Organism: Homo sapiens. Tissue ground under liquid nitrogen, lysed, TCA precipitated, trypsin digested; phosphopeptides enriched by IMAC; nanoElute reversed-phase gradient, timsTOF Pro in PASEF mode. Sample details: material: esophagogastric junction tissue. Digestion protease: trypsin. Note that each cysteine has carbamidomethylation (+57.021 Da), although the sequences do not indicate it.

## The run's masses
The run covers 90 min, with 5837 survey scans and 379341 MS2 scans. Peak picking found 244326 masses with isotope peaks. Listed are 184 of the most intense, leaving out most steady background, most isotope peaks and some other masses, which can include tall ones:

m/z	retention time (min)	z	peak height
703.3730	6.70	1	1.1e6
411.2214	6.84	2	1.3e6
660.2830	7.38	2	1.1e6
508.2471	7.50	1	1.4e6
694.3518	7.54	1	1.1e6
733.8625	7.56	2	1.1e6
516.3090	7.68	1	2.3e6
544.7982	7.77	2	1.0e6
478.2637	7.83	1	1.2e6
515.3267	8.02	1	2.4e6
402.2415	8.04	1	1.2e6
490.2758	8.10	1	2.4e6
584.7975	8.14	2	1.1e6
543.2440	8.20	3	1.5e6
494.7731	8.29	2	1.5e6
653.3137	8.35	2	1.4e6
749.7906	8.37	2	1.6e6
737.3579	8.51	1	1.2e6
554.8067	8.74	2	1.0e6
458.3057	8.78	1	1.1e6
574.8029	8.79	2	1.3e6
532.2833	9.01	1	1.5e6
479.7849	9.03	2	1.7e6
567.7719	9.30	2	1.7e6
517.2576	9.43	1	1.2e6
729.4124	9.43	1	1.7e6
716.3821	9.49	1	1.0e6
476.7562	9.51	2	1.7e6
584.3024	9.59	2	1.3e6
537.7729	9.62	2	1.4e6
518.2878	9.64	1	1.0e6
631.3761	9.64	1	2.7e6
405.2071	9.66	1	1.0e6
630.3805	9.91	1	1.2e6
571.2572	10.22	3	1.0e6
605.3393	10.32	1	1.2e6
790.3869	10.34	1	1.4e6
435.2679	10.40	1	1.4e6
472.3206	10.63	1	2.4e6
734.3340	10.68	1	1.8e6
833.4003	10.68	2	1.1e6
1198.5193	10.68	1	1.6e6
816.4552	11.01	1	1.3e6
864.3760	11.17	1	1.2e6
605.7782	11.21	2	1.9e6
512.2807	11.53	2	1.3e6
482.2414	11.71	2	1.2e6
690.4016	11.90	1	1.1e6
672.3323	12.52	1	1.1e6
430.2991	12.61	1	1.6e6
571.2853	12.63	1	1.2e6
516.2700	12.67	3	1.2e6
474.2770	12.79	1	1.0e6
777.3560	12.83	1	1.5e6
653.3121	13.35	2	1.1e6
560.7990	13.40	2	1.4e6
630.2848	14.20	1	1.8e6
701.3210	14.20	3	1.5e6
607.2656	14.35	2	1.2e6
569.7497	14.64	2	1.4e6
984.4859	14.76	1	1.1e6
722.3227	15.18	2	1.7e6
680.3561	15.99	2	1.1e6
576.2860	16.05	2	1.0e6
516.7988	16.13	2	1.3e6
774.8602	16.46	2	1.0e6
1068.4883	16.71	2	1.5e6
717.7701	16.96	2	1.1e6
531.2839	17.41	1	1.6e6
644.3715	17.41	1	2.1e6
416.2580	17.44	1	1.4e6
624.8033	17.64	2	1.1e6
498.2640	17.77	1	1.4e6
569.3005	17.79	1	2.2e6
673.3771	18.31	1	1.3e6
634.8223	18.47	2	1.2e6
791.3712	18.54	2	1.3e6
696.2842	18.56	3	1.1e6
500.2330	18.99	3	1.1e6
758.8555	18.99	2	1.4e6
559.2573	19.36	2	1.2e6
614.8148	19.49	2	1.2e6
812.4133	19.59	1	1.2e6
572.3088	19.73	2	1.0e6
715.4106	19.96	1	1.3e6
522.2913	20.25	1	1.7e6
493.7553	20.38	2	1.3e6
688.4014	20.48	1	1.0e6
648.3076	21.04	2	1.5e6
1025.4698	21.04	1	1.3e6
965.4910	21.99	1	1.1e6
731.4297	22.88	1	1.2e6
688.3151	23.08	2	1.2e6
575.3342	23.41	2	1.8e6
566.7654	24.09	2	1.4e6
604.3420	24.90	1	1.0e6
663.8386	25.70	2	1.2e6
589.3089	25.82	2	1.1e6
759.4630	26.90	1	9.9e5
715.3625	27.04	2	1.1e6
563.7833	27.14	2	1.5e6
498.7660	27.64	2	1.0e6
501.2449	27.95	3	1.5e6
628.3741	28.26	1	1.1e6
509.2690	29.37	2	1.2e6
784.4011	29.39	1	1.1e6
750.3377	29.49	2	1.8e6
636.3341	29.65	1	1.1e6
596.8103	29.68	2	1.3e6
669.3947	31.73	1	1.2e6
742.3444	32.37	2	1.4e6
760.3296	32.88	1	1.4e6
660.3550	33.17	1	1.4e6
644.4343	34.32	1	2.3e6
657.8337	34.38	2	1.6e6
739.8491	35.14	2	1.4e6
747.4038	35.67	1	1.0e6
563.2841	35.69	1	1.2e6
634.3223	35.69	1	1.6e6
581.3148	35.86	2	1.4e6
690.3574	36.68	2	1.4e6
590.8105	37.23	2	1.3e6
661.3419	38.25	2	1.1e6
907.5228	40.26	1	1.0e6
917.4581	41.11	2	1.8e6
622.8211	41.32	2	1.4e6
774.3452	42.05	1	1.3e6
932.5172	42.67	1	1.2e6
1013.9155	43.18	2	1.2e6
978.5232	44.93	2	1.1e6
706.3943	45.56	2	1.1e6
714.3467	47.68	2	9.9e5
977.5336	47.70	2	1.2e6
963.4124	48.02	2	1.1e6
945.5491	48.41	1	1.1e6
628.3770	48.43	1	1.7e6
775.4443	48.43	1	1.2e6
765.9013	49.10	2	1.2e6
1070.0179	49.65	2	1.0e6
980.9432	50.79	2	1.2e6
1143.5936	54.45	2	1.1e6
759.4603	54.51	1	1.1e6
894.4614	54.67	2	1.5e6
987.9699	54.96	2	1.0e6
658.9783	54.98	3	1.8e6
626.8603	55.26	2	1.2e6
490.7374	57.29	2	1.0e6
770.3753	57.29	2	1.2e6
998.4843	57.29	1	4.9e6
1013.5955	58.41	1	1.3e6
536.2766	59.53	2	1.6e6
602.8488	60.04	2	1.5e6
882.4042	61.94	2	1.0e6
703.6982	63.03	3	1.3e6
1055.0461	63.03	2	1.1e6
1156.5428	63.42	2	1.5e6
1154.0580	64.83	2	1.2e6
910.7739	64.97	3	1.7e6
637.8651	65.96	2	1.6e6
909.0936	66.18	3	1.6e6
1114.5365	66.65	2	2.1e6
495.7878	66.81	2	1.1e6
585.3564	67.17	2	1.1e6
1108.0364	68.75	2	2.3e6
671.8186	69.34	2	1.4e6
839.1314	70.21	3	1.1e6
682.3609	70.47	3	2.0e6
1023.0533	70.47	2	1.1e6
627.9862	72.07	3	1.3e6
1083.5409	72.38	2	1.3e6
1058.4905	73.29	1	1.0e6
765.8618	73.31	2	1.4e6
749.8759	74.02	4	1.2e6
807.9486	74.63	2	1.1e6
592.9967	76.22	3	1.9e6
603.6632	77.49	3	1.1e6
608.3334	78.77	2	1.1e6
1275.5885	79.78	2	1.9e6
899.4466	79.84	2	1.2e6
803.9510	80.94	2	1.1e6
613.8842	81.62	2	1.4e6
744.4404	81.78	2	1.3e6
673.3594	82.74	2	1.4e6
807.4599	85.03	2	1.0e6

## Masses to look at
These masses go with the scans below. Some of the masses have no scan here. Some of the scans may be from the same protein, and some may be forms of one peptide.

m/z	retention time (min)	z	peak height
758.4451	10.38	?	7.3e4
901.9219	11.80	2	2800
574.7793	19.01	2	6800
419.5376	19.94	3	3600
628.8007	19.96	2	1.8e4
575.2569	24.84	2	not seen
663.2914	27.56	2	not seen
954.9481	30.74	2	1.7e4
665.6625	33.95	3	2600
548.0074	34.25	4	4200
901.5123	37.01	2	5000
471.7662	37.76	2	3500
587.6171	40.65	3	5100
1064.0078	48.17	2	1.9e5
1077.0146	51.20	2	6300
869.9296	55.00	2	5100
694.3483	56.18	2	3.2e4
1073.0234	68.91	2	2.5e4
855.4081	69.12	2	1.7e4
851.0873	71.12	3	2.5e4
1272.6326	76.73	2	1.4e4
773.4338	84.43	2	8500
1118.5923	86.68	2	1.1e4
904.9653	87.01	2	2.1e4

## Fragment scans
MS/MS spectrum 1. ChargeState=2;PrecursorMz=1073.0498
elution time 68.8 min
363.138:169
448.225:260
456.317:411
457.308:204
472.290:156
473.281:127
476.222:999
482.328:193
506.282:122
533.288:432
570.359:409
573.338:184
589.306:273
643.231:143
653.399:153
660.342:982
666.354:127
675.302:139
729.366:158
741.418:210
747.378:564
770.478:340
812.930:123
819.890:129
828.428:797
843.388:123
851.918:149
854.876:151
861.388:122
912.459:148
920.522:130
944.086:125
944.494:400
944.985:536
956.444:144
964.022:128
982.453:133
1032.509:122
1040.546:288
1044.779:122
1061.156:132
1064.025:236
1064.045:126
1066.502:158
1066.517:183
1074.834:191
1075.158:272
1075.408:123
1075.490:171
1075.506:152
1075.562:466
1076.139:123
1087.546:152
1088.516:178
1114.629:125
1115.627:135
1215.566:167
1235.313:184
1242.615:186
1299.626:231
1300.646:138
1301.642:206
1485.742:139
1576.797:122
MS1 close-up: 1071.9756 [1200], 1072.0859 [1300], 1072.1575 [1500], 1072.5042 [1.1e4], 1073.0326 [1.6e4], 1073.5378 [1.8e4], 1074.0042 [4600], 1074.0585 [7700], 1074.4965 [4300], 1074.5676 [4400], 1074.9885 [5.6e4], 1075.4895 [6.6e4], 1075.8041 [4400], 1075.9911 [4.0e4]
Peak labels: 363.14 (b3+), 448.23 (a4+), 456.32 (y4+), 476.22 (b4+), 570.36 (y5+), 589.31 (b5+), 660.34 (b6+), 729.37 (b7-H2O+), 747.38 (b7+), 828.43 (b8-H2O+), 1032.51 (b10+), 1064.05 (parent-H2O++), 1242.62 (y11+), 1299.63 (y12+), 1485.74 (y14+)
Proposed peptides:
* (pyro)-QHNILASVGEDEEGINPLVK (99%)
Source protein: Vacuolar protein sorting-associated protein 11 homolog (VPS11, Q9H270)

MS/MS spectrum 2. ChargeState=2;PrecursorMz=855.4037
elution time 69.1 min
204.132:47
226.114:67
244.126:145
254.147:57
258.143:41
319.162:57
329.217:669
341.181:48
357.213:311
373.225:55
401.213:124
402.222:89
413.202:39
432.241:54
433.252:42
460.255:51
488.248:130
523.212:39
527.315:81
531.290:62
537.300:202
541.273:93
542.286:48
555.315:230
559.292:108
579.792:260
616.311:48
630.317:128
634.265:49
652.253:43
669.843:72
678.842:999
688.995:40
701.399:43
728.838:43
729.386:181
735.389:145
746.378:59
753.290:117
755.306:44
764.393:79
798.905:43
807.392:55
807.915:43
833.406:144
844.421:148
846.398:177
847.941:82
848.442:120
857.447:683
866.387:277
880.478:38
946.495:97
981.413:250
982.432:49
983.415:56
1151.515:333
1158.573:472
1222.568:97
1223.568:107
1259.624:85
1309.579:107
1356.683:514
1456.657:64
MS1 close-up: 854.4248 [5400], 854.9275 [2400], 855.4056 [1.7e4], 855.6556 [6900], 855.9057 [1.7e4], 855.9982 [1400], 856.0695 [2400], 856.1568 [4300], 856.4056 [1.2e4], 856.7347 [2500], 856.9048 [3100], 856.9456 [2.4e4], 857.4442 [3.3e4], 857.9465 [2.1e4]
Peak labels: 254.15 (b3+), 373.23 (a4+), 401.21 (b4+), 460.26 (a5+), 488.25 (b5+), 523.21 (y4+), 531.29 (a6+), 541.27 (b6-H2O+), 559.29 (b6+), 616.31 (b7+), 652.25 (y5+), 701.40 (a8+), 728.84 (y13++), 729.39 (b8+), 753.29 (y6+), 844.42 (b9+), 846.40 (parent-H2O++), 866.39 (y7+), 981.41 (y8+), 1151.52 (y10+), 1222.57 (y11+), 1223.57 (y11+ isotope), 1309.58 (y12+), 1456.66 (y13+)
Proposed peptides:
* PGVFSAGLDLTEMCGR (99%)
Source protein: Enoyl-CoA delta isomerase 1, mitochondrial (ECI1, P42126)

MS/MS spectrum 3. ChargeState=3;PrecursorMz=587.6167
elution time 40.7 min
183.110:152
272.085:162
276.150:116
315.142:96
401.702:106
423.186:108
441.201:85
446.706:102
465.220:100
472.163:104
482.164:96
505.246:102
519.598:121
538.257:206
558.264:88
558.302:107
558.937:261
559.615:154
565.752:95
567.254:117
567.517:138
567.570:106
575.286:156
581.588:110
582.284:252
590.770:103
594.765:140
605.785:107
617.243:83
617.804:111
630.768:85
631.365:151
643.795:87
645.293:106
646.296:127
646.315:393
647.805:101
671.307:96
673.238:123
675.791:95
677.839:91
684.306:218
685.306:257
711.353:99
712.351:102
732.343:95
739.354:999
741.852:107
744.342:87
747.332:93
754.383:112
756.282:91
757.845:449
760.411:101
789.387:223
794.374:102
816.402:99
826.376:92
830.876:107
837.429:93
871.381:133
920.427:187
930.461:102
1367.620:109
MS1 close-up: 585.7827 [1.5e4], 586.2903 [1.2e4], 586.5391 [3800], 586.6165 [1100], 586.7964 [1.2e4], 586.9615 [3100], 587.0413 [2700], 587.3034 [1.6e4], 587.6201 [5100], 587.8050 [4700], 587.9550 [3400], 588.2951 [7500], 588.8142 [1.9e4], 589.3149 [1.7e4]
Peak labels: 565.75 (b10++), 582.28 (y9++), 617.80 (y10++), 631.37 (y5+), 646.32 (y11++), 739.35 (y12++), 760.41 (y6+)
Proposed peptides:
* SPVWGADKCEELLEK (99%)
Source protein: Core histone macro-H2A.1 (MACROH2A1, O75367)

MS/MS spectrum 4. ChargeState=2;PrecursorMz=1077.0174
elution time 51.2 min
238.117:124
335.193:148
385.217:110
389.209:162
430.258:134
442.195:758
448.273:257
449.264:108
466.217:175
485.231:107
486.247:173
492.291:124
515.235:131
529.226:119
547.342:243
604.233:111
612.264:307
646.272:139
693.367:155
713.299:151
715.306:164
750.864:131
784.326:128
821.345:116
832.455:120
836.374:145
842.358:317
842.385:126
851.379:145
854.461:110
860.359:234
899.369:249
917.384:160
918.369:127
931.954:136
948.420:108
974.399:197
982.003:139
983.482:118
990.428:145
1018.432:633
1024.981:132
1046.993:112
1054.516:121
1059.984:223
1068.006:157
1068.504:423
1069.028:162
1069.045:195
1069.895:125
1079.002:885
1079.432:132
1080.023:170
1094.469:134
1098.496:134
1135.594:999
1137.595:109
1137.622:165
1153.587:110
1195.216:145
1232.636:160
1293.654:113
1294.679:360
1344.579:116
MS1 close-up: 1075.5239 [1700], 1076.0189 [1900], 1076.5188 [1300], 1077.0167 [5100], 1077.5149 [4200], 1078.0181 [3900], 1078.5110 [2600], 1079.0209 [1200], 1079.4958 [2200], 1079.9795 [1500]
Peak labels: 238.12 (b3-H2O+), 335.19 (y3+), 430.26 (y4-H2O+), 442.20 (b5+), 448.27 (y4+), 529.23 (b6+), 547.34 (y5+), 612.26 (b7-H2O+), 713.30 (b8-H2O+), 842.36 (b9-H2O+), 860.36 (b9+), 899.37 (b10-H2O+), 917.38 (b10+), 990.43 (a11+), 1018.43 (b11+), 1068.01 (parent-H2O++), 1068.50 (parent-NH3++), 1135.59 (y11+), 1293.65 (y13+)
Proposed peptides:
* (+26)-AASADSTTEGTPADGFTVLSTK (40%)
Source protein: Core histone macro-H2A.1 (MACROH2A1, O75367), if the peptide is right

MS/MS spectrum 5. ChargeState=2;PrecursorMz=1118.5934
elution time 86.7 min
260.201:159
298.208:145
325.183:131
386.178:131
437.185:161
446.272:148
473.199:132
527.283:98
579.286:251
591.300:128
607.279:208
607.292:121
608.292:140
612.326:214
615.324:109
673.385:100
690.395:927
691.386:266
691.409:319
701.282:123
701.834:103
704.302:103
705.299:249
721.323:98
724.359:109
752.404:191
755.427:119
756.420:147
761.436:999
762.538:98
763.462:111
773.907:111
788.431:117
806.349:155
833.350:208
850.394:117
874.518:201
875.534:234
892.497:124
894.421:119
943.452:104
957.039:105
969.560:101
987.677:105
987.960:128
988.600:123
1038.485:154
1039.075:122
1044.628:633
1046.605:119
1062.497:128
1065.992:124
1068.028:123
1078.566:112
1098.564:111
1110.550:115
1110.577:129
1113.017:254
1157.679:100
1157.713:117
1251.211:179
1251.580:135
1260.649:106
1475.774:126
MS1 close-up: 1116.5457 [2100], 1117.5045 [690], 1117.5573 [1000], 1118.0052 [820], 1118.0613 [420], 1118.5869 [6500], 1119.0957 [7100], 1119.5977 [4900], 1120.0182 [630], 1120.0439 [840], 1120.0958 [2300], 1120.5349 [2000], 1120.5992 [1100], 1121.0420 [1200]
Peak labels: 260.20 (y2+), 437.19 (b3+), 446.27 (y3+), 473.20 (internal NETQ), 607.29 (b5+), 690.40 (y5+), 704.30 (b6-NH3+), 721.32 (b6+), 761.44 (y6+), 833.35 (b7-NH3+), 874.52 (y7+), 957.04 (y17++), 1044.63 (y9+), 1157.71 (y10+), 1475.77 (b13+)
Proposed peptides:
* YCIGLNETQLGIIAPFWLK (99%)
Source protein: Enoyl-CoA delta isomerase 1, mitochondrial (ECI1, P42126)

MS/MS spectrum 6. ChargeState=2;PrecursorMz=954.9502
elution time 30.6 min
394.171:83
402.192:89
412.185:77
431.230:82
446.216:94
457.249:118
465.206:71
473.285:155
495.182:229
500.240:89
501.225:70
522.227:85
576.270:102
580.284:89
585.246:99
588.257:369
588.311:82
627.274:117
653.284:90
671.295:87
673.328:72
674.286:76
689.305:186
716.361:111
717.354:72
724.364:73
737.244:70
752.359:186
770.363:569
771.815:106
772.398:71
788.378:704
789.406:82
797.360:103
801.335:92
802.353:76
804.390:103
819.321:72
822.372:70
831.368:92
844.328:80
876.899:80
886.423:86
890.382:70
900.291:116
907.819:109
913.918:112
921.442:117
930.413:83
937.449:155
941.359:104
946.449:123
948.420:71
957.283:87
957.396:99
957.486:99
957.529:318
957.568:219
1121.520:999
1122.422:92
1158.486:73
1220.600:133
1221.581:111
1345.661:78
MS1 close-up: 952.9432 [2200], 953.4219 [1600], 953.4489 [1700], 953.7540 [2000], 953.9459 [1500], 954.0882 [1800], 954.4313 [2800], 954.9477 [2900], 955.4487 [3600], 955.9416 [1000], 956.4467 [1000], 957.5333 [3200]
Peak labels: 412.19 (b5-H2O+), 473.29 (y5+), 501.23 (b6+), 588.26 (b7+), 588.31 (y6+), 671.30 (b8-H2O+), 689.31 (b8+), 717.35 (y7+), 770.36 (b9-H2O+), 788.38 (b9+), 804.39 (y8+), 946.45 (parent-NH3++), 1121.52 (y11+), 1220.60 (y12+)
Proposed peptides:
* PSASSASTVPGYSEDGGALR (90%)
Source protein: WD repeat domain phosphoinositide-interacting protein 1 (WIPI1, Q5MNZ9)

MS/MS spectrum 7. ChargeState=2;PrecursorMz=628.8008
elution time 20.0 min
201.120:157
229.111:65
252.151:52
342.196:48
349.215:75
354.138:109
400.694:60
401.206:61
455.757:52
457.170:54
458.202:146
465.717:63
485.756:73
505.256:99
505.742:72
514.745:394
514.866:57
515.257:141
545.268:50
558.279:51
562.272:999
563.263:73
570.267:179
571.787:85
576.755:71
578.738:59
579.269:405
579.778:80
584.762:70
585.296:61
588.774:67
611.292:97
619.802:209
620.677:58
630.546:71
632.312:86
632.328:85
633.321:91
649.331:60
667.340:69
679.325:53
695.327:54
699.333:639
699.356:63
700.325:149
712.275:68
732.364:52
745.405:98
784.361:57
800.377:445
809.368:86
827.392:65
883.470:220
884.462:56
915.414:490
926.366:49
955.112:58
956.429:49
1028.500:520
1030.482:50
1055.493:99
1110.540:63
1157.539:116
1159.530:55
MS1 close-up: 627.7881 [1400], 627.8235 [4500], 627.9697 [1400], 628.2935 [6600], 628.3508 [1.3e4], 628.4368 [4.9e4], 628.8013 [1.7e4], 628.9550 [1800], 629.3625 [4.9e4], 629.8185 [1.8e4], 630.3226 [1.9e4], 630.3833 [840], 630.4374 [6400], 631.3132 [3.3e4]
Peak labels: 201.12 (a2+), 342.20 (b3+), 354.14 (internal DTH), 400.69 (y7++), 458.20 (y8++), 505.26 (y4+), 505.74 (y9-H2O++), 514.75 (y9++), 558.28 (b5+), 562.27 (y5+), 570.27 (y10-H2O++), 579.27 (y10++), 619.80 (parent-H2O++), 667.34 (a6+), 695.33 (b6+), 699.33 (y6+), 800.38 (y7+), 915.41 (y8+), 1028.50 (y9+), 1157.54 (y10+)
Proposed peptides:
* VELDTHGCGLR (99%)
Source protein: Vacuolar protein sorting-associated protein 11 homolog (VPS11, Q9H270)

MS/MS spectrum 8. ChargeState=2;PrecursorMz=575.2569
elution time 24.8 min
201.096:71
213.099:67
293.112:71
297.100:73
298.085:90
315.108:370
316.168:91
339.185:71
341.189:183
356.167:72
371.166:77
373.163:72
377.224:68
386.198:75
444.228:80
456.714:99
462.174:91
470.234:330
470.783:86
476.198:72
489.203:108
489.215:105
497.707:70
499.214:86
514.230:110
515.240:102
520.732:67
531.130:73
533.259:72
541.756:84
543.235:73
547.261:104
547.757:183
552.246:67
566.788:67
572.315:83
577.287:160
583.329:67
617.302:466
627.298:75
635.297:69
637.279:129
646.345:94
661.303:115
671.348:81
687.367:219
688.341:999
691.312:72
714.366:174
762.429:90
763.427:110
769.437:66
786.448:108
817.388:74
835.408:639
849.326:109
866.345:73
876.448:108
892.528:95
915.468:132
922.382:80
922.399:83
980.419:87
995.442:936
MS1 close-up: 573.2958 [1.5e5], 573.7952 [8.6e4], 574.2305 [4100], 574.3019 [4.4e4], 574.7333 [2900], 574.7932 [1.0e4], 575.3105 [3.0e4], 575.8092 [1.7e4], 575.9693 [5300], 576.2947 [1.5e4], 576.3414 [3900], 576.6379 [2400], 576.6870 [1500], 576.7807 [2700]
Peak labels: 297.10 (b3-H2O+), 315.11 (b3+), 341.19 (y3+), 462.17 (b4+), 470.23 (y4+), 476.20 (internal PCFA), 489.22 (y8-H2O++), 617.30 (y5+), 688.34 (y6+), 817.39 (y7-H2O+), 835.41 (y7+), 866.35 (b8+), 995.44 (y8+)
Proposed peptides:
* GPCFAFEGHK (99%)
Source protein: Vacuolar protein sorting-associated protein 11 homolog (VPS11, Q9H270)

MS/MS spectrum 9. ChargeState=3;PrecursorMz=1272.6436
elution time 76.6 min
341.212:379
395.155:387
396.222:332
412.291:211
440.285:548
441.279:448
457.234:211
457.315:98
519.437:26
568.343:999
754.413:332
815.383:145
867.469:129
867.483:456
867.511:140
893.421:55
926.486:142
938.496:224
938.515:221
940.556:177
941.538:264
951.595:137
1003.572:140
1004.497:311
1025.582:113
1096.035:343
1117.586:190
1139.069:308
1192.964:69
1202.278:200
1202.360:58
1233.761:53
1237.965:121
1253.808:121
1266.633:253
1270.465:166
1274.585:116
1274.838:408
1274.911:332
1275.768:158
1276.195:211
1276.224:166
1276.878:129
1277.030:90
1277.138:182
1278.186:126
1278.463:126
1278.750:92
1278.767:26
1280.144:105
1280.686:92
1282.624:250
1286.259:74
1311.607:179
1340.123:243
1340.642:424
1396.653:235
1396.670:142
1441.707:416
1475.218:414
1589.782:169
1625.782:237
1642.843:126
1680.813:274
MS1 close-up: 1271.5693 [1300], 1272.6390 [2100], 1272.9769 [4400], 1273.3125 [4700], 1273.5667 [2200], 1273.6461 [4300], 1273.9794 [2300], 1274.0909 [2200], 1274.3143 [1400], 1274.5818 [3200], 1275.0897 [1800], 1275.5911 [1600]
Peak labels: 341.21 (b3+), 412.29 (a4+), 440.29 (b4+), 568.34 (b5+), 754.41 (b7+), 867.48 (b8+), 938.52 (b9+), 1025.58 (b10+), 1096.04 (y20++), 1266.63 (parent-H2O+++), 1475.22 (y28++), 1625.78 (y15-NH3+)
Proposed peptides:
* LQVVQADIASIDSDAVVHPTNTDFYIGGEVGNTLEK (60%)
Source protein: Core histone macro-H2A.1 (MACROH2A1, O75367), if the peptide is right

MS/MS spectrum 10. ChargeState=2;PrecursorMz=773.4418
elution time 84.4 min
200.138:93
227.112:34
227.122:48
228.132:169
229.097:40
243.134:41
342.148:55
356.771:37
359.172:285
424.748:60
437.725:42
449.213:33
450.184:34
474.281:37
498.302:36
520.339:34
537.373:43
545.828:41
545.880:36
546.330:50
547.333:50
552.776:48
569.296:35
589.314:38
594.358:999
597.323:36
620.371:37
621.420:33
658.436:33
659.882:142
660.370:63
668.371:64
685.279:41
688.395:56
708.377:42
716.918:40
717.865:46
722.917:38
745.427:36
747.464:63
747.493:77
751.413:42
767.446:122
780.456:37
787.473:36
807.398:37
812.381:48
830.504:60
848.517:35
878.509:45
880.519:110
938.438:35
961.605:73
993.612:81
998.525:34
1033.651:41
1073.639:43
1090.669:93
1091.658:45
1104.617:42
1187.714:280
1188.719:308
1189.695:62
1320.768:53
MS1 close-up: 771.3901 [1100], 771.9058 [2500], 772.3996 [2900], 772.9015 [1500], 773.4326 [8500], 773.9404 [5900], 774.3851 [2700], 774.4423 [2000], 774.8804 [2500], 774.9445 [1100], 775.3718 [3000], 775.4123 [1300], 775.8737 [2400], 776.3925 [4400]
Peak labels: 200.14 (a2+), 227.11 (y2+), 228.13 (b2+), 229.10 (internal MP), 342.15 (b3-NH3+), 359.17 (b3+), 545.83 (y10++), 546.33 (y10++ isotope), 569.30 (y5+), 594.36 (y11++), 659.88 (y12++), 668.37 (y6+), 767.45 (y7+), 878.51 (b8+), 880.52 (y8+), 993.61 (y9+), 1073.64 (y10-NH3+), 1090.67 (y10+), 1187.71 (y11+), 1188.72 (y11+ isotope)
Proposed peptides:
* NLMPPLLVVQTLAH (99%)
Source protein: Vacuolar protein sorting-associated protein 11 homolog (VPS11, Q9H270)

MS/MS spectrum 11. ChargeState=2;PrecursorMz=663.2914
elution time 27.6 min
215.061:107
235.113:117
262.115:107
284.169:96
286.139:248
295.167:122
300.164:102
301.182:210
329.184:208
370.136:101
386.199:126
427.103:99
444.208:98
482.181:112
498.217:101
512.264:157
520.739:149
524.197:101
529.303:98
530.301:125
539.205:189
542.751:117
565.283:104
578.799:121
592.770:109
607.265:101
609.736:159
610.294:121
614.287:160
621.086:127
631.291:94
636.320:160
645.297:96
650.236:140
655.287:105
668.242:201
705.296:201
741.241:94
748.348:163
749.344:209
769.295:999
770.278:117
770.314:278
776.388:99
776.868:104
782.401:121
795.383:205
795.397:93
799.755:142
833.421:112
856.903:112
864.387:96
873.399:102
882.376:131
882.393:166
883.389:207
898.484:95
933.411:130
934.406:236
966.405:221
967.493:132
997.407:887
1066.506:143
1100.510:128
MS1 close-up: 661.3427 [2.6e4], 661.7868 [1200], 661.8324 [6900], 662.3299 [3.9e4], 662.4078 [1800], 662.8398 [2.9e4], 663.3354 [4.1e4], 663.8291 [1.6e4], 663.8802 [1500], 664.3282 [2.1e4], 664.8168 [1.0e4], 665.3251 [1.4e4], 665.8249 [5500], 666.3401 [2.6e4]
Peak labels: 286.14 (internal GLD), 329.18 (b4+), 444.21 (b5+), 539.21 (y4+), 631.29 (parent-CH4SO++), 650.24 (y5-H2O+), 668.24 (y5+), 705.30 (y6-CH4SO+), 769.30 (y6+), 882.38 (y7+), 933.41 (y8-CH4SO+), 934.41 (b9+), 997.41 (y8+)
Proposed peptides:
* SAGLDLTEM(ox)CGR (99%)
Source protein: Enoyl-CoA delta isomerase 1, mitochondrial (ECI1, P42126)

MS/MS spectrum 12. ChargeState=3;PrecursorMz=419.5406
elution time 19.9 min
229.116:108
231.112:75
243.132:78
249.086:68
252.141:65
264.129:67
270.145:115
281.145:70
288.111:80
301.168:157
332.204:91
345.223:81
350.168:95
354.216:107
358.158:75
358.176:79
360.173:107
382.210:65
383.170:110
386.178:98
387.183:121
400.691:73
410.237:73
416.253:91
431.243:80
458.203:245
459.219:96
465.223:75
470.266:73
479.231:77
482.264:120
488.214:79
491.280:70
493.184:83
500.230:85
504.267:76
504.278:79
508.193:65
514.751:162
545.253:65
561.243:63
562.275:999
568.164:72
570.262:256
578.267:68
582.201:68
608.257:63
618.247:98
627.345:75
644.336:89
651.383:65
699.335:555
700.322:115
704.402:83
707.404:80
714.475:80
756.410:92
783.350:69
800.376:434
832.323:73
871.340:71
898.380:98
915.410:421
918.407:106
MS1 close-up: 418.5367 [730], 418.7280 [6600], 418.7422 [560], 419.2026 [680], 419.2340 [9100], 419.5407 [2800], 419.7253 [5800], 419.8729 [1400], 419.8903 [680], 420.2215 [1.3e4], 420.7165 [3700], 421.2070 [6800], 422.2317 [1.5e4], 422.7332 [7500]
Same neutral mass as scan 7, in a different charge state and at about the same time. Shared peaks include scan 7's y5+, y6+, y7+, y7++, y8+, y8++ and y9++.
Peak labels: 229.12 (b2+), 243.13 (internal EL), 345.22 (y3+), 350.17 (y6++), 358.16 (internal ELD), 400.69 (y7++), 458.20 (y8++), 514.75 (y9++), 545.25 (y5-NH3+), 562.28 (y5+), 570.26 (y10-H2O++), 699.34 (y6+), 783.35 (y7-NH3+), 800.38 (y7+), 898.38 (y8-NH3+), 915.41 (y8+)
Proposed peptides:
* VELDTHGCGLR (99%)
Source protein: Vacuolar protein sorting-associated protein 11 homolog (VPS11, Q9H270)

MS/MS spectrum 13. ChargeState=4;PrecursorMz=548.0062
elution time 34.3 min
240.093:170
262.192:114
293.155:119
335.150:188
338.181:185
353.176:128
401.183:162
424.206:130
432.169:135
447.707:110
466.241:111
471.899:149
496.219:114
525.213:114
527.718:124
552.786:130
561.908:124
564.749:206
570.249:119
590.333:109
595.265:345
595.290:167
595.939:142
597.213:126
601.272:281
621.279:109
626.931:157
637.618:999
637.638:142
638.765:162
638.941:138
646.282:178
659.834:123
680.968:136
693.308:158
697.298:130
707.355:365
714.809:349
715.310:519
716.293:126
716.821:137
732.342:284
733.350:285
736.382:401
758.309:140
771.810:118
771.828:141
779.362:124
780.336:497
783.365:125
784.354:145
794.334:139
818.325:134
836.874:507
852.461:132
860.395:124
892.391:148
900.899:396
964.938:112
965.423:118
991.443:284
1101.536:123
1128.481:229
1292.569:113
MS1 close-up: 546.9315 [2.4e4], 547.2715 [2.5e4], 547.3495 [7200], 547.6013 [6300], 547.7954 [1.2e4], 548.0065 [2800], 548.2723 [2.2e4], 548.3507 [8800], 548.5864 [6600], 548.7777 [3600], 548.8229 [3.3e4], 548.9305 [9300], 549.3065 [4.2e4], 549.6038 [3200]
Peak labels: 338.18 (y2+), 432.17 (internal MHY), 466.24 (y3+), 496.22 (y7++), 564.75 (y8++), 595.29 (y4+), 646.28 (y9++), 714.81 (y10++), 715.31 (y5-NH3+), 732.34 (y5+), 771.83 (y11-NH3++), 780.34 (y11++), 836.87 (y12++), 860.40 (y6+), 892.39 (y13-NH3++), 900.90 (y13++), 964.94 (y14++), 991.44 (y7+), 1128.48 (y8+)
Proposed peptides:
* LFQQIMHYHMQHEQYR (99%)
Source protein: Vacuolar protein sorting-associated protein 11 homolog (VPS11, Q9H270)

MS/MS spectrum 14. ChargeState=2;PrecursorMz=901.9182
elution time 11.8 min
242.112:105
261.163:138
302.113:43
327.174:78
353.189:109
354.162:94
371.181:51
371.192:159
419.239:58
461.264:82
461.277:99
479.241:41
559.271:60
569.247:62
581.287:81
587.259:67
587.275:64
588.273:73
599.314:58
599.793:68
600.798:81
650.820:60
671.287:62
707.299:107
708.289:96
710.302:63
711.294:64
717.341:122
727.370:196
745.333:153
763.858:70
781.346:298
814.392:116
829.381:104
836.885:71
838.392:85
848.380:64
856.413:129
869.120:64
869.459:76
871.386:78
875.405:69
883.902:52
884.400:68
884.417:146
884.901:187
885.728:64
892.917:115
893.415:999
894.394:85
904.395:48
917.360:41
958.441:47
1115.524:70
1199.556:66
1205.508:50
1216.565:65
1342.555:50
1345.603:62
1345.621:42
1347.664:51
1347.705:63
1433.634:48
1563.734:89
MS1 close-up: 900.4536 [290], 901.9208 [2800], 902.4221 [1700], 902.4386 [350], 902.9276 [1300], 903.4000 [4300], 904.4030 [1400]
Peak labels: 353.19 (b3-H2O+), 354.16 (b3-NH3+), 371.19 (b3+), 461.28 (y4+), 479.24 (y8++), 559.27 (a5+), 569.25 (b5-H2O+), 587.28 (b5+), 599.79 (y11-H2O++), 671.29 (b6-NH3+), 717.34 (a7+), 727.37 (y6+), 745.33 (b7+), 781.35 (y14++), 829.38 (y15-NH3++), 838.39 (y7-H2O+), 856.41 (y7+), 892.92 (parent-H2O++), 893.42 (parent-NH3++), 1115.52 (y10+), 1199.56 (y11-NH3+), 1205.51 (b11+), 1216.57 (y11+), 1342.56 (b12+), 1345.62 (y12+)
Proposed peptides:
* QLESETGTTEEHSLNK (99%)
Source protein: F-BAR and double SH3 domains protein 2 (FCHSD2, O94868)

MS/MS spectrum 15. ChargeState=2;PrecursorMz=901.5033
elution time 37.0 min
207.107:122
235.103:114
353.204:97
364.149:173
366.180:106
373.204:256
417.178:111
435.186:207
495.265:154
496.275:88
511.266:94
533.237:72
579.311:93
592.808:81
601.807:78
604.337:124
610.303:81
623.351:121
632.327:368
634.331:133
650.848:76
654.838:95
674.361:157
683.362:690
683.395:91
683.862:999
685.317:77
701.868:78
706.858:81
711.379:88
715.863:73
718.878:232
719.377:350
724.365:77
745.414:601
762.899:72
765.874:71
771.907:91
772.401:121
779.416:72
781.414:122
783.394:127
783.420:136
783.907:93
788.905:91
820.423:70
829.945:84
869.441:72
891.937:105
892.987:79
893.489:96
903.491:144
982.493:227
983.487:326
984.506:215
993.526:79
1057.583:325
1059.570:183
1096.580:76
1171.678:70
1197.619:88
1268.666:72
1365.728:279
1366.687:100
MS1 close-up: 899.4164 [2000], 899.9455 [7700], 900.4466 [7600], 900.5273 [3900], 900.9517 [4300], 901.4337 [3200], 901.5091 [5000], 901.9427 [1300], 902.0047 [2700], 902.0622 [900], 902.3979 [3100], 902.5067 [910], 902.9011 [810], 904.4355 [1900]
Peak labels: 495.27 (b4+), 604.34 (a5+), 632.33 (b5+), 706.86 (b12-NH3++), 745.41 (b6+), 762.90 (b13-H2O++), 771.91 (b13++), 779.42 (y13-H2O++), 892.99 (parent-NH3++), 893.49 (parent-NH3++ isotope), 1057.58 (y9+)
Proposed peptides:
* ILMHHIPEQTTQLLK (90%)
Source protein: Vacuolar protein sorting-associated protein 11 homolog (VPS11, Q9H270)
Probable co-eluting peptide: SFEAPATINSASLHPEK, charge 2, m/z 899.95; its peaks: 364.15 (b3+), 373.20 (y3+), 435.19 (b4+), 623.35 (y5+), 781.41 (y7+), 982.49 (y9+)

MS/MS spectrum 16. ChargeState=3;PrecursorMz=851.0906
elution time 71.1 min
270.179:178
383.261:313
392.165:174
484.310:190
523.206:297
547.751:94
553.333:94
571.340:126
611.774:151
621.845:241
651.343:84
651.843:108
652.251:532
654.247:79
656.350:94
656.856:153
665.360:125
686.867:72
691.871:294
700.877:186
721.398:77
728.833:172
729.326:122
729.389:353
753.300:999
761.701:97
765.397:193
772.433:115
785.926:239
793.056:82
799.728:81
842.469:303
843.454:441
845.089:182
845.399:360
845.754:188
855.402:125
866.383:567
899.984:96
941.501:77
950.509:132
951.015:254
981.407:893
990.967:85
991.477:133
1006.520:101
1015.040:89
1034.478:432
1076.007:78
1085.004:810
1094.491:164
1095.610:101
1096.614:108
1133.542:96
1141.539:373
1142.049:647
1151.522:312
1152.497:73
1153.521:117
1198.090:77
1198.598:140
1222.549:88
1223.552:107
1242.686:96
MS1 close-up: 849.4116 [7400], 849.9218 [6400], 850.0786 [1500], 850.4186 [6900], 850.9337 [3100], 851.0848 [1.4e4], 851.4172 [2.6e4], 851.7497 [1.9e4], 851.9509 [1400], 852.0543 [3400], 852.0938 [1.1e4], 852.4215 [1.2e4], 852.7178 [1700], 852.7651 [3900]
Compared with scan 2, this peptide measures about 841.46 Da heavier. Recurring here: that scan's y4+, y5+, y6+, y7+, y8+, y10+, y11+ and y13++. Moved by the same mass: scan 2's b3+ to 1095.61 (b11+ here), b4+ to 1242.69 (b12+ here).
Peak labels: 270.18 (b3+), 383.26 (b4+), 392.17 (y3+), 484.31 (b5+), 523.21 (y4+), 547.75 (y9++), 553.33 (b6-H2O+), 571.34 (b6+), 611.77 (y11++), 621.85 (b12++), 652.25 (y5+), 656.35 (b13-H2O++), 665.36 (b13++), 691.87 (b14-H2O++), 700.88 (b14++), 728.83 (y13++), 729.39 (b15++), 753.30 (y6+), 785.93 (b16++), 842.47 (b8+), 843.45 (b17++), 845.09 (parent-H2O+++), 855.40 (y16++), 866.38 (y7+), 899.98 (b18++), 941.50 (b19-H2O++), 950.51 (b19++), 951.02 (b19++ isotope), 981.41 (y8+), 990.97 (y18++), 991.48 (y18++ isotope), 1006.52 (b20-NH3++), 1015.04 (b20++), 1034.48 (y19++), 1076.01 (y20-H2O++), 1085.00 (y20++), 1094.49 (y9+), 1095.61 (b11+), 1096.61 (b11+ isotope), 1141.54 (y21++), 1142.05 (y21++ isotope), 1151.52 (y10+), 1198.09 (y22++), 1198.60 (y22++ isotope), 1222.55 (y11+), 1223.55 (y11+ isotope), 1242.69 (b12+)
Proposed peptides:
* GVILTSDRPGVFSAGLDLTEMCGR (99%)
Source protein: Enoyl-CoA delta isomerase 1, mitochondrial (ECI1, P42126)

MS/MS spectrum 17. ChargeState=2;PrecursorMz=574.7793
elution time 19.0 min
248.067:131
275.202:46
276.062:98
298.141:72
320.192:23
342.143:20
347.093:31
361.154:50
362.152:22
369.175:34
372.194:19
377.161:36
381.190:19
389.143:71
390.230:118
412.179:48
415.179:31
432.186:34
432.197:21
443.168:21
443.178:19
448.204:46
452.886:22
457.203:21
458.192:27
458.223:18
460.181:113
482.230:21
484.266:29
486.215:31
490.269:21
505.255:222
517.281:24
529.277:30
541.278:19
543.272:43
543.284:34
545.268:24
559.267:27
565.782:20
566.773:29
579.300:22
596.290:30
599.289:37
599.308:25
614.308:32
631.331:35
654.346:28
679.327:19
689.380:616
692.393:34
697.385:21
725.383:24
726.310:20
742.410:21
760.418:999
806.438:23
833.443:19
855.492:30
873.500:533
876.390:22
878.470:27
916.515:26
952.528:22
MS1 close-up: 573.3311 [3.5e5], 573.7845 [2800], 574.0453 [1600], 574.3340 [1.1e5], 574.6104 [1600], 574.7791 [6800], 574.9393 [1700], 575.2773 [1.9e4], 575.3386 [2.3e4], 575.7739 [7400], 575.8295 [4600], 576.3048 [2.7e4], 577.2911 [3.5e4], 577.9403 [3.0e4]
Peak labels: 248.07 (a2+), 275.20 (y2+), 276.06 (b2+), 361.15 (a3+), 372.19 (y7-NH3++), 389.14 (b3+), 390.23 (y3+), 415.18 (internal LADD), 432.19 (a4+), 443.17 (b4-NH3+), 460.18 (b4+), 505.26 (y4+), 559.27 (y5-NH3+), 565.78 (parent-H2O++), 689.38 (y6+), 742.41 (y7-H2O+), 760.42 (y7+), 855.49 (y8-H2O+), 873.50 (y8+)
Proposed peptides:
* N(deam)CLALADDKK (99%)
Source protein: Core histone macro-H2A.1 (MACROH2A1, O75367)

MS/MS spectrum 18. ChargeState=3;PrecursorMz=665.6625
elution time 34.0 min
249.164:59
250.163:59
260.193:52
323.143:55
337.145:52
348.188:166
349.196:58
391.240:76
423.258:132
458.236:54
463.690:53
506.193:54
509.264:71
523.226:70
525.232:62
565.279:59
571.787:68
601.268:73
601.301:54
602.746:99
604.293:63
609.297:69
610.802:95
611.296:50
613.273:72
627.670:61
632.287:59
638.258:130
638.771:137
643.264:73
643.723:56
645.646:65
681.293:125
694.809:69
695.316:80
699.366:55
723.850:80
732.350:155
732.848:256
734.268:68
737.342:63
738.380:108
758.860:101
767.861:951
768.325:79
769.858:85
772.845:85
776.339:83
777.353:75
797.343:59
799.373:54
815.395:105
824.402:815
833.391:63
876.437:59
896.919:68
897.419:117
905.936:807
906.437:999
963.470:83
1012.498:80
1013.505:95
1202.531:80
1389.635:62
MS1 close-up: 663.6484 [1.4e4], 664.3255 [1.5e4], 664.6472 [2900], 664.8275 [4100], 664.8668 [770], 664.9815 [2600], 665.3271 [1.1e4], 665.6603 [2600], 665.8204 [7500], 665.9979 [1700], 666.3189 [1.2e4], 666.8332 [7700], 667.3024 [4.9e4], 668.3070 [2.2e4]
Peak labels: 260.19 (y2+), 323.14 (internal NHA), 348.19 (b3+), 423.26 (y3+), 604.29 (y14+++), 610.80 (y9++), 732.35 (y11++), 732.85 (y11++ isotope), 738.38 (y5+), 758.86 (y12-H2O++), 767.86 (y12++), 815.40 (y13-H2O++), 824.40 (y13++), 896.92 (y14-H2O++), 897.42 (y14-NH3++), 905.94 (y14++), 906.44 (y14++ isotope), 1012.50 (y7+), 1013.51 (y7+ isotope)
Proposed peptides:
* ALYLAENHAHHEWYLK (99%)
Source protein: Vacuolar protein sorting-associated protein 11 homolog (VPS11, Q9H270)

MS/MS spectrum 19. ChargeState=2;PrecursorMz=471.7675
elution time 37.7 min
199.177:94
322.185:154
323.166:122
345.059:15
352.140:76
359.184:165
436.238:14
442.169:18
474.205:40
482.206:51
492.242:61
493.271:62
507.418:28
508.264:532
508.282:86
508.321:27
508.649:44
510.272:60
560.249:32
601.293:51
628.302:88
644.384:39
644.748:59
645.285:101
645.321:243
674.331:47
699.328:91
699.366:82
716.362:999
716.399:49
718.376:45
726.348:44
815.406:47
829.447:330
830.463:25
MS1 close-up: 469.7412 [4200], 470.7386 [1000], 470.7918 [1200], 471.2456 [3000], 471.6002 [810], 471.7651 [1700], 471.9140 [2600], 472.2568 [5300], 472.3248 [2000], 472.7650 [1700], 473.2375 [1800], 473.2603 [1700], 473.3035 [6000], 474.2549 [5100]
Peak labels: 199.18 (a2+), 322.19 (y2+), 323.17 (y4++), 508.26 (y3+), 628.30 (y4-NH3+), 645.32 (y4+), 699.33 (y5-NH3+), 716.36 (y5+), 829.45 (y6+)
Proposed peptides:
* LIAHWFR (99%)
Source protein: Vacuolar protein sorting-associated protein 11 homolog (VPS11, Q9H270)

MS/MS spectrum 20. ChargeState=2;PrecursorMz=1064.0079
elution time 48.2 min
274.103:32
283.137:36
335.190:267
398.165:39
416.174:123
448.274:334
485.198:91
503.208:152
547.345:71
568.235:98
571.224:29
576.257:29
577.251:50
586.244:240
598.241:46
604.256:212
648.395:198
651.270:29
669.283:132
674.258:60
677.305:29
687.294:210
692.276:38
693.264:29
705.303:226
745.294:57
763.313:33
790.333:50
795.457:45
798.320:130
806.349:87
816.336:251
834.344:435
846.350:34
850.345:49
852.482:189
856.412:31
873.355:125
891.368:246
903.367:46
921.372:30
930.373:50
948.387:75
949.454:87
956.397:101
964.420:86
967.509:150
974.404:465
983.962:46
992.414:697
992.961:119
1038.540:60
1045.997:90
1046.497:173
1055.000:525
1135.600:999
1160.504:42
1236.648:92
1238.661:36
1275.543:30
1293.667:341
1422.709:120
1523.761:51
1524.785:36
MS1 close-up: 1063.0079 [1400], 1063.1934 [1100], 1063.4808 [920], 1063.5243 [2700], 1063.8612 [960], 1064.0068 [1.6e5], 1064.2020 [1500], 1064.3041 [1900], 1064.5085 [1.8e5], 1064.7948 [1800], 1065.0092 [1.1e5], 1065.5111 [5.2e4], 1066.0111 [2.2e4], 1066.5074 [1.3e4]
Peak labels: 274.10 (internal SAD), 283.14 (b4-H2O+), 335.19 (y3+), 398.17 (b5-H2O+), 416.17 (b5+), 448.27 (y4+), 485.20 (b6-H2O+), 503.21 (b6+), 547.35 (y5+), 576.26 (a7+), 586.24 (b7-H2O+), 604.26 (b7+), 648.40 (y6+), 677.31 (a8+), 687.29 (b8-H2O+), 705.30 (b8+), 795.46 (y7+), 806.35 (a9+), 816.34 (b9-H2O+), 834.34 (b9+), 852.48 (y8+), 856.41 (y17++), 873.36 (b10-H2O+), 891.37 (b10+), 949.45 (y19++), 964.42 (a11+), 967.51 (y9+), 974.40 (b11-H2O+), 983.96 (y20-H2O++), 992.41 (b11+), 992.96 (y20++), 1038.54 (y10+), 1055.00 (parent-H2O++), 1135.60 (y11+), 1160.50 (b13+), 1236.65 (y12+), 1275.54 (b14+), 1293.67 (y13+), 1422.71 (y14+), 1523.76 (y15+)
Proposed peptides:
* AASADSTTEGTPADGFTVLSTK (99%)
Source protein: Core histone macro-H2A.1 (MACROH2A1, O75367)

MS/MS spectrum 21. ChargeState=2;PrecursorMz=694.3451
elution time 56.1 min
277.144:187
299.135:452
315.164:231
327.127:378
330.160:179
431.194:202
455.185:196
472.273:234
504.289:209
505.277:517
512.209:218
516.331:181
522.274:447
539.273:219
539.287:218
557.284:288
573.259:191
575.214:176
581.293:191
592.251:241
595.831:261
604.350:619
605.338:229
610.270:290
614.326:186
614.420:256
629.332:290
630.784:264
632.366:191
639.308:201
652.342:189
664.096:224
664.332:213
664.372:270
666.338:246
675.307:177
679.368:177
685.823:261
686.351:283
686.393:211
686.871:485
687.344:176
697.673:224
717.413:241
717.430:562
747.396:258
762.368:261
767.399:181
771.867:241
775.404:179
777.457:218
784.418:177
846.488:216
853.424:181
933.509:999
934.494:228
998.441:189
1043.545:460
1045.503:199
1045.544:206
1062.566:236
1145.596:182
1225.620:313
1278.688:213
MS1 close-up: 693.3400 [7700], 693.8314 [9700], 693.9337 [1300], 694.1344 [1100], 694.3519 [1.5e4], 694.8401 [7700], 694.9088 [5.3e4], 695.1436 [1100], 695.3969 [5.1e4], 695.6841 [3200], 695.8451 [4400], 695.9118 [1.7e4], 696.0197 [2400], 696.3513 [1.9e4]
Peak labels: 299.14 (a2+), 455.19 (b3+), 505.28 (y4+), 522.27 (y9-H2O++), 604.35 (y5+), 685.82 (parent-NH3++), 717.43 (y6+), 933.51 (y8+), 1043.55 (y9-H2O+)
Proposed peptides:
* YYQTDLVNIMK (90%)
Source protein: F-BAR and double SH3 domains protein 2 (FCHSD2, O94868)

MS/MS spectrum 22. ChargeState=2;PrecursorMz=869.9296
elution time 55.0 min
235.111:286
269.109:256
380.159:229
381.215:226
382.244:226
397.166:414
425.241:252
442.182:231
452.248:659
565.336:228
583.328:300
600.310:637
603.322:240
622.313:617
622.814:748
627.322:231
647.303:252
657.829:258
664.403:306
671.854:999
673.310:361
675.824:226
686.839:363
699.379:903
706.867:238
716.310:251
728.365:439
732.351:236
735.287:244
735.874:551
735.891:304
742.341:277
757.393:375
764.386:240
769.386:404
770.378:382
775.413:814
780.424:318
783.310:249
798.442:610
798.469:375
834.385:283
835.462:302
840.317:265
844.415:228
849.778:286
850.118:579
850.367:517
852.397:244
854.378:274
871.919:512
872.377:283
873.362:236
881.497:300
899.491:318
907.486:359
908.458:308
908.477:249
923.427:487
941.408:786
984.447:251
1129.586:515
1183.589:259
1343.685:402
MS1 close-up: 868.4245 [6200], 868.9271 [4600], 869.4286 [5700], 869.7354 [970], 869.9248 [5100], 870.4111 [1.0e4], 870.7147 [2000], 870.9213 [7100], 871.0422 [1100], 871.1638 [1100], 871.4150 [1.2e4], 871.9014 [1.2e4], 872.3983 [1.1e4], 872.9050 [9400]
Peak labels: 269.11 (y2+), 397.17 (y3+), 600.31 (b5+), 622.31 (b11++), 622.81 (b11++ isotope), 671.85 (b12++), 699.38 (b6+), 735.89 (b13++), 770.38 (b14-H2O++), 780.42 (b7-H2O+), 798.44 (b7+), 881.50 (b8-H2O+), 899.49 (b8+), 923.43 (y8-H2O+), 941.41 (y8+), 1129.59 (b10+)
Proposed peptides:
* TTHLFVVTTENVQSY (99%)
Source protein: Vacuolar protein sorting-associated protein 11 homolog (VPS11, Q9H270)

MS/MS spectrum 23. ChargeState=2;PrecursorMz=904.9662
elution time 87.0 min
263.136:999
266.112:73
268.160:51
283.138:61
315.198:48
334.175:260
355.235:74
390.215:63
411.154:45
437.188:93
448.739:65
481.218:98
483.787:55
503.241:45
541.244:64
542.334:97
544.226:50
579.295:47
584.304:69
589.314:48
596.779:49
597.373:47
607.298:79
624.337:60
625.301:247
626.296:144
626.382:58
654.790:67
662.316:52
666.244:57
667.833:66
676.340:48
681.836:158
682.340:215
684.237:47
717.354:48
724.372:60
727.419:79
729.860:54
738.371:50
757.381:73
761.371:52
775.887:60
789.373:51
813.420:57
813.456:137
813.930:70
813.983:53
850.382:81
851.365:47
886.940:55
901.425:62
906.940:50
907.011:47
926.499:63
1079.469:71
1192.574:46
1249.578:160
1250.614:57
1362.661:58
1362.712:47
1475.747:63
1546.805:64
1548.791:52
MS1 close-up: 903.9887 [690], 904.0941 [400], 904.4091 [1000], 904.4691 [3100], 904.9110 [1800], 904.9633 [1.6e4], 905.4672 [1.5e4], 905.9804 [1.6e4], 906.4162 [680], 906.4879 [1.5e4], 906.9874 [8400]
Against scan 5, the neutral mass is about 427.25 Da lighter. The peaks in common include that scan's b3+, b5+ and b13+. Shifted by that mass: that scan's y5+ to 263.14 (y2+ here), y6+ to 334.18 (y3+ here).
Peak labels: 263.14 (y2+), 334.18 (y3+), 355.24 (internal GIIA), 437.19 (b3+), 579.30 (a5+), 607.30 (b5+), 850.38 (b7+), 1079.47 (b9+), 1192.57 (b10+), 1249.58 (b11+), 1362.66 (b12+), 1475.75 (b13+), 1546.81 (b14+)
Proposed peptides:
* YCIGLNETQLGIIAPF (99%)
Source protein: Enoyl-CoA delta isomerase 1, mitochondrial (ECI1, P42126)

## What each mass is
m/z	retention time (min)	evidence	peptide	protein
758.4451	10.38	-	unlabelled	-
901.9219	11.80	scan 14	QLESETGTTEEHSLNK	FCHSD2
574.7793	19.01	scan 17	N(deam)CLALADDKK	MACROH2A1
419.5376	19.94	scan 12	VELDTHGCGLR	VPS11
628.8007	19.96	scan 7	VELDTHGCGLR	VPS11
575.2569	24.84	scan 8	GPCFAFEGHK	VPS11
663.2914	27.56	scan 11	SAGLDLTEM(ox)CGR	ECI1
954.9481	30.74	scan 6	PSASSASTVPGYSEDGGALR	WIPI1
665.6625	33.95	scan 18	ALYLAENHAHHEWYLK	VPS11
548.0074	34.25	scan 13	LFQQIMHYHMQHEQYR	VPS11
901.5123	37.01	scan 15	ILMHHIPEQTTQLLK	VPS11
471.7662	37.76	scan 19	LIAHWFR	VPS11
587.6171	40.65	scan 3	SPVWGADKCEELLEK	MACROH2A1
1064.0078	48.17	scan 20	AASADSTTEGTPADGFTVLSTK	MACROH2A1
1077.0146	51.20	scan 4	(+26)-AASADSTTEGTPADGFTVLSTK (only a guess)	MACROH2A1, if the peptide is right
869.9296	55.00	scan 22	TTHLFVVTTENVQSY	VPS11
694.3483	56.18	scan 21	YYQTDLVNIMK	FCHSD2
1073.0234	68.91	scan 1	(pyro)-QHNILASVGEDEEGINPLVK	VPS11
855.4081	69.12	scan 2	PGVFSAGLDLTEMCGR	ECI1
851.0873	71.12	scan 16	GVILTSDRPGVFSAGLDLTEMCGR	ECI1
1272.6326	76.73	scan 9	LQVVQADIASIDSDAVVHPTNTDFYIGGEVGNTLEK (uncertain)	MACROH2A1, if the peptide is right
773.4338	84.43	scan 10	NLMPPLLVVQTLAH	VPS11
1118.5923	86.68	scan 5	YCIGLNETQLGIIAPFWLK	ECI1
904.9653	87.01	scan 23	YCIGLNETQLGIIAPF	ECI1

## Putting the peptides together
- Scans 1, 7, 8, 10, 12, 13, 15, 18, 19 and 22: 9 peptides of Vacuolar protein sorting-associated protein 11 homolog (VPS11, Q9H270). These scans cover residues 95-114, 200-214, 224-234, 264-280, 502-517, 551-565, 688-703 and 749-762 of its 941 residues.
- Scans 2, 5, 11, 16 and 23: 5 peptides of Enoyl-CoA delta isomerase 1, mitochondrial (ECI1, P42126). These scans cover residues 93-116 and 172-190 of its 302 residues.
- Scans 3, 17 and 20: 3 peptides of Core histone macro-H2A.1 (MACROH2A1, O75367). These scans cover residues 168-189, 275-289 and 293-302 of its 369 residues. Scans 4 and 9 may belong here too.
- Scans 14 and 21: 2 peptides of F-BAR and double SH3 domains protein 2 (FCHSD2, O94868). These scans cover residues 225-235 and 311-326 of its 740 residues.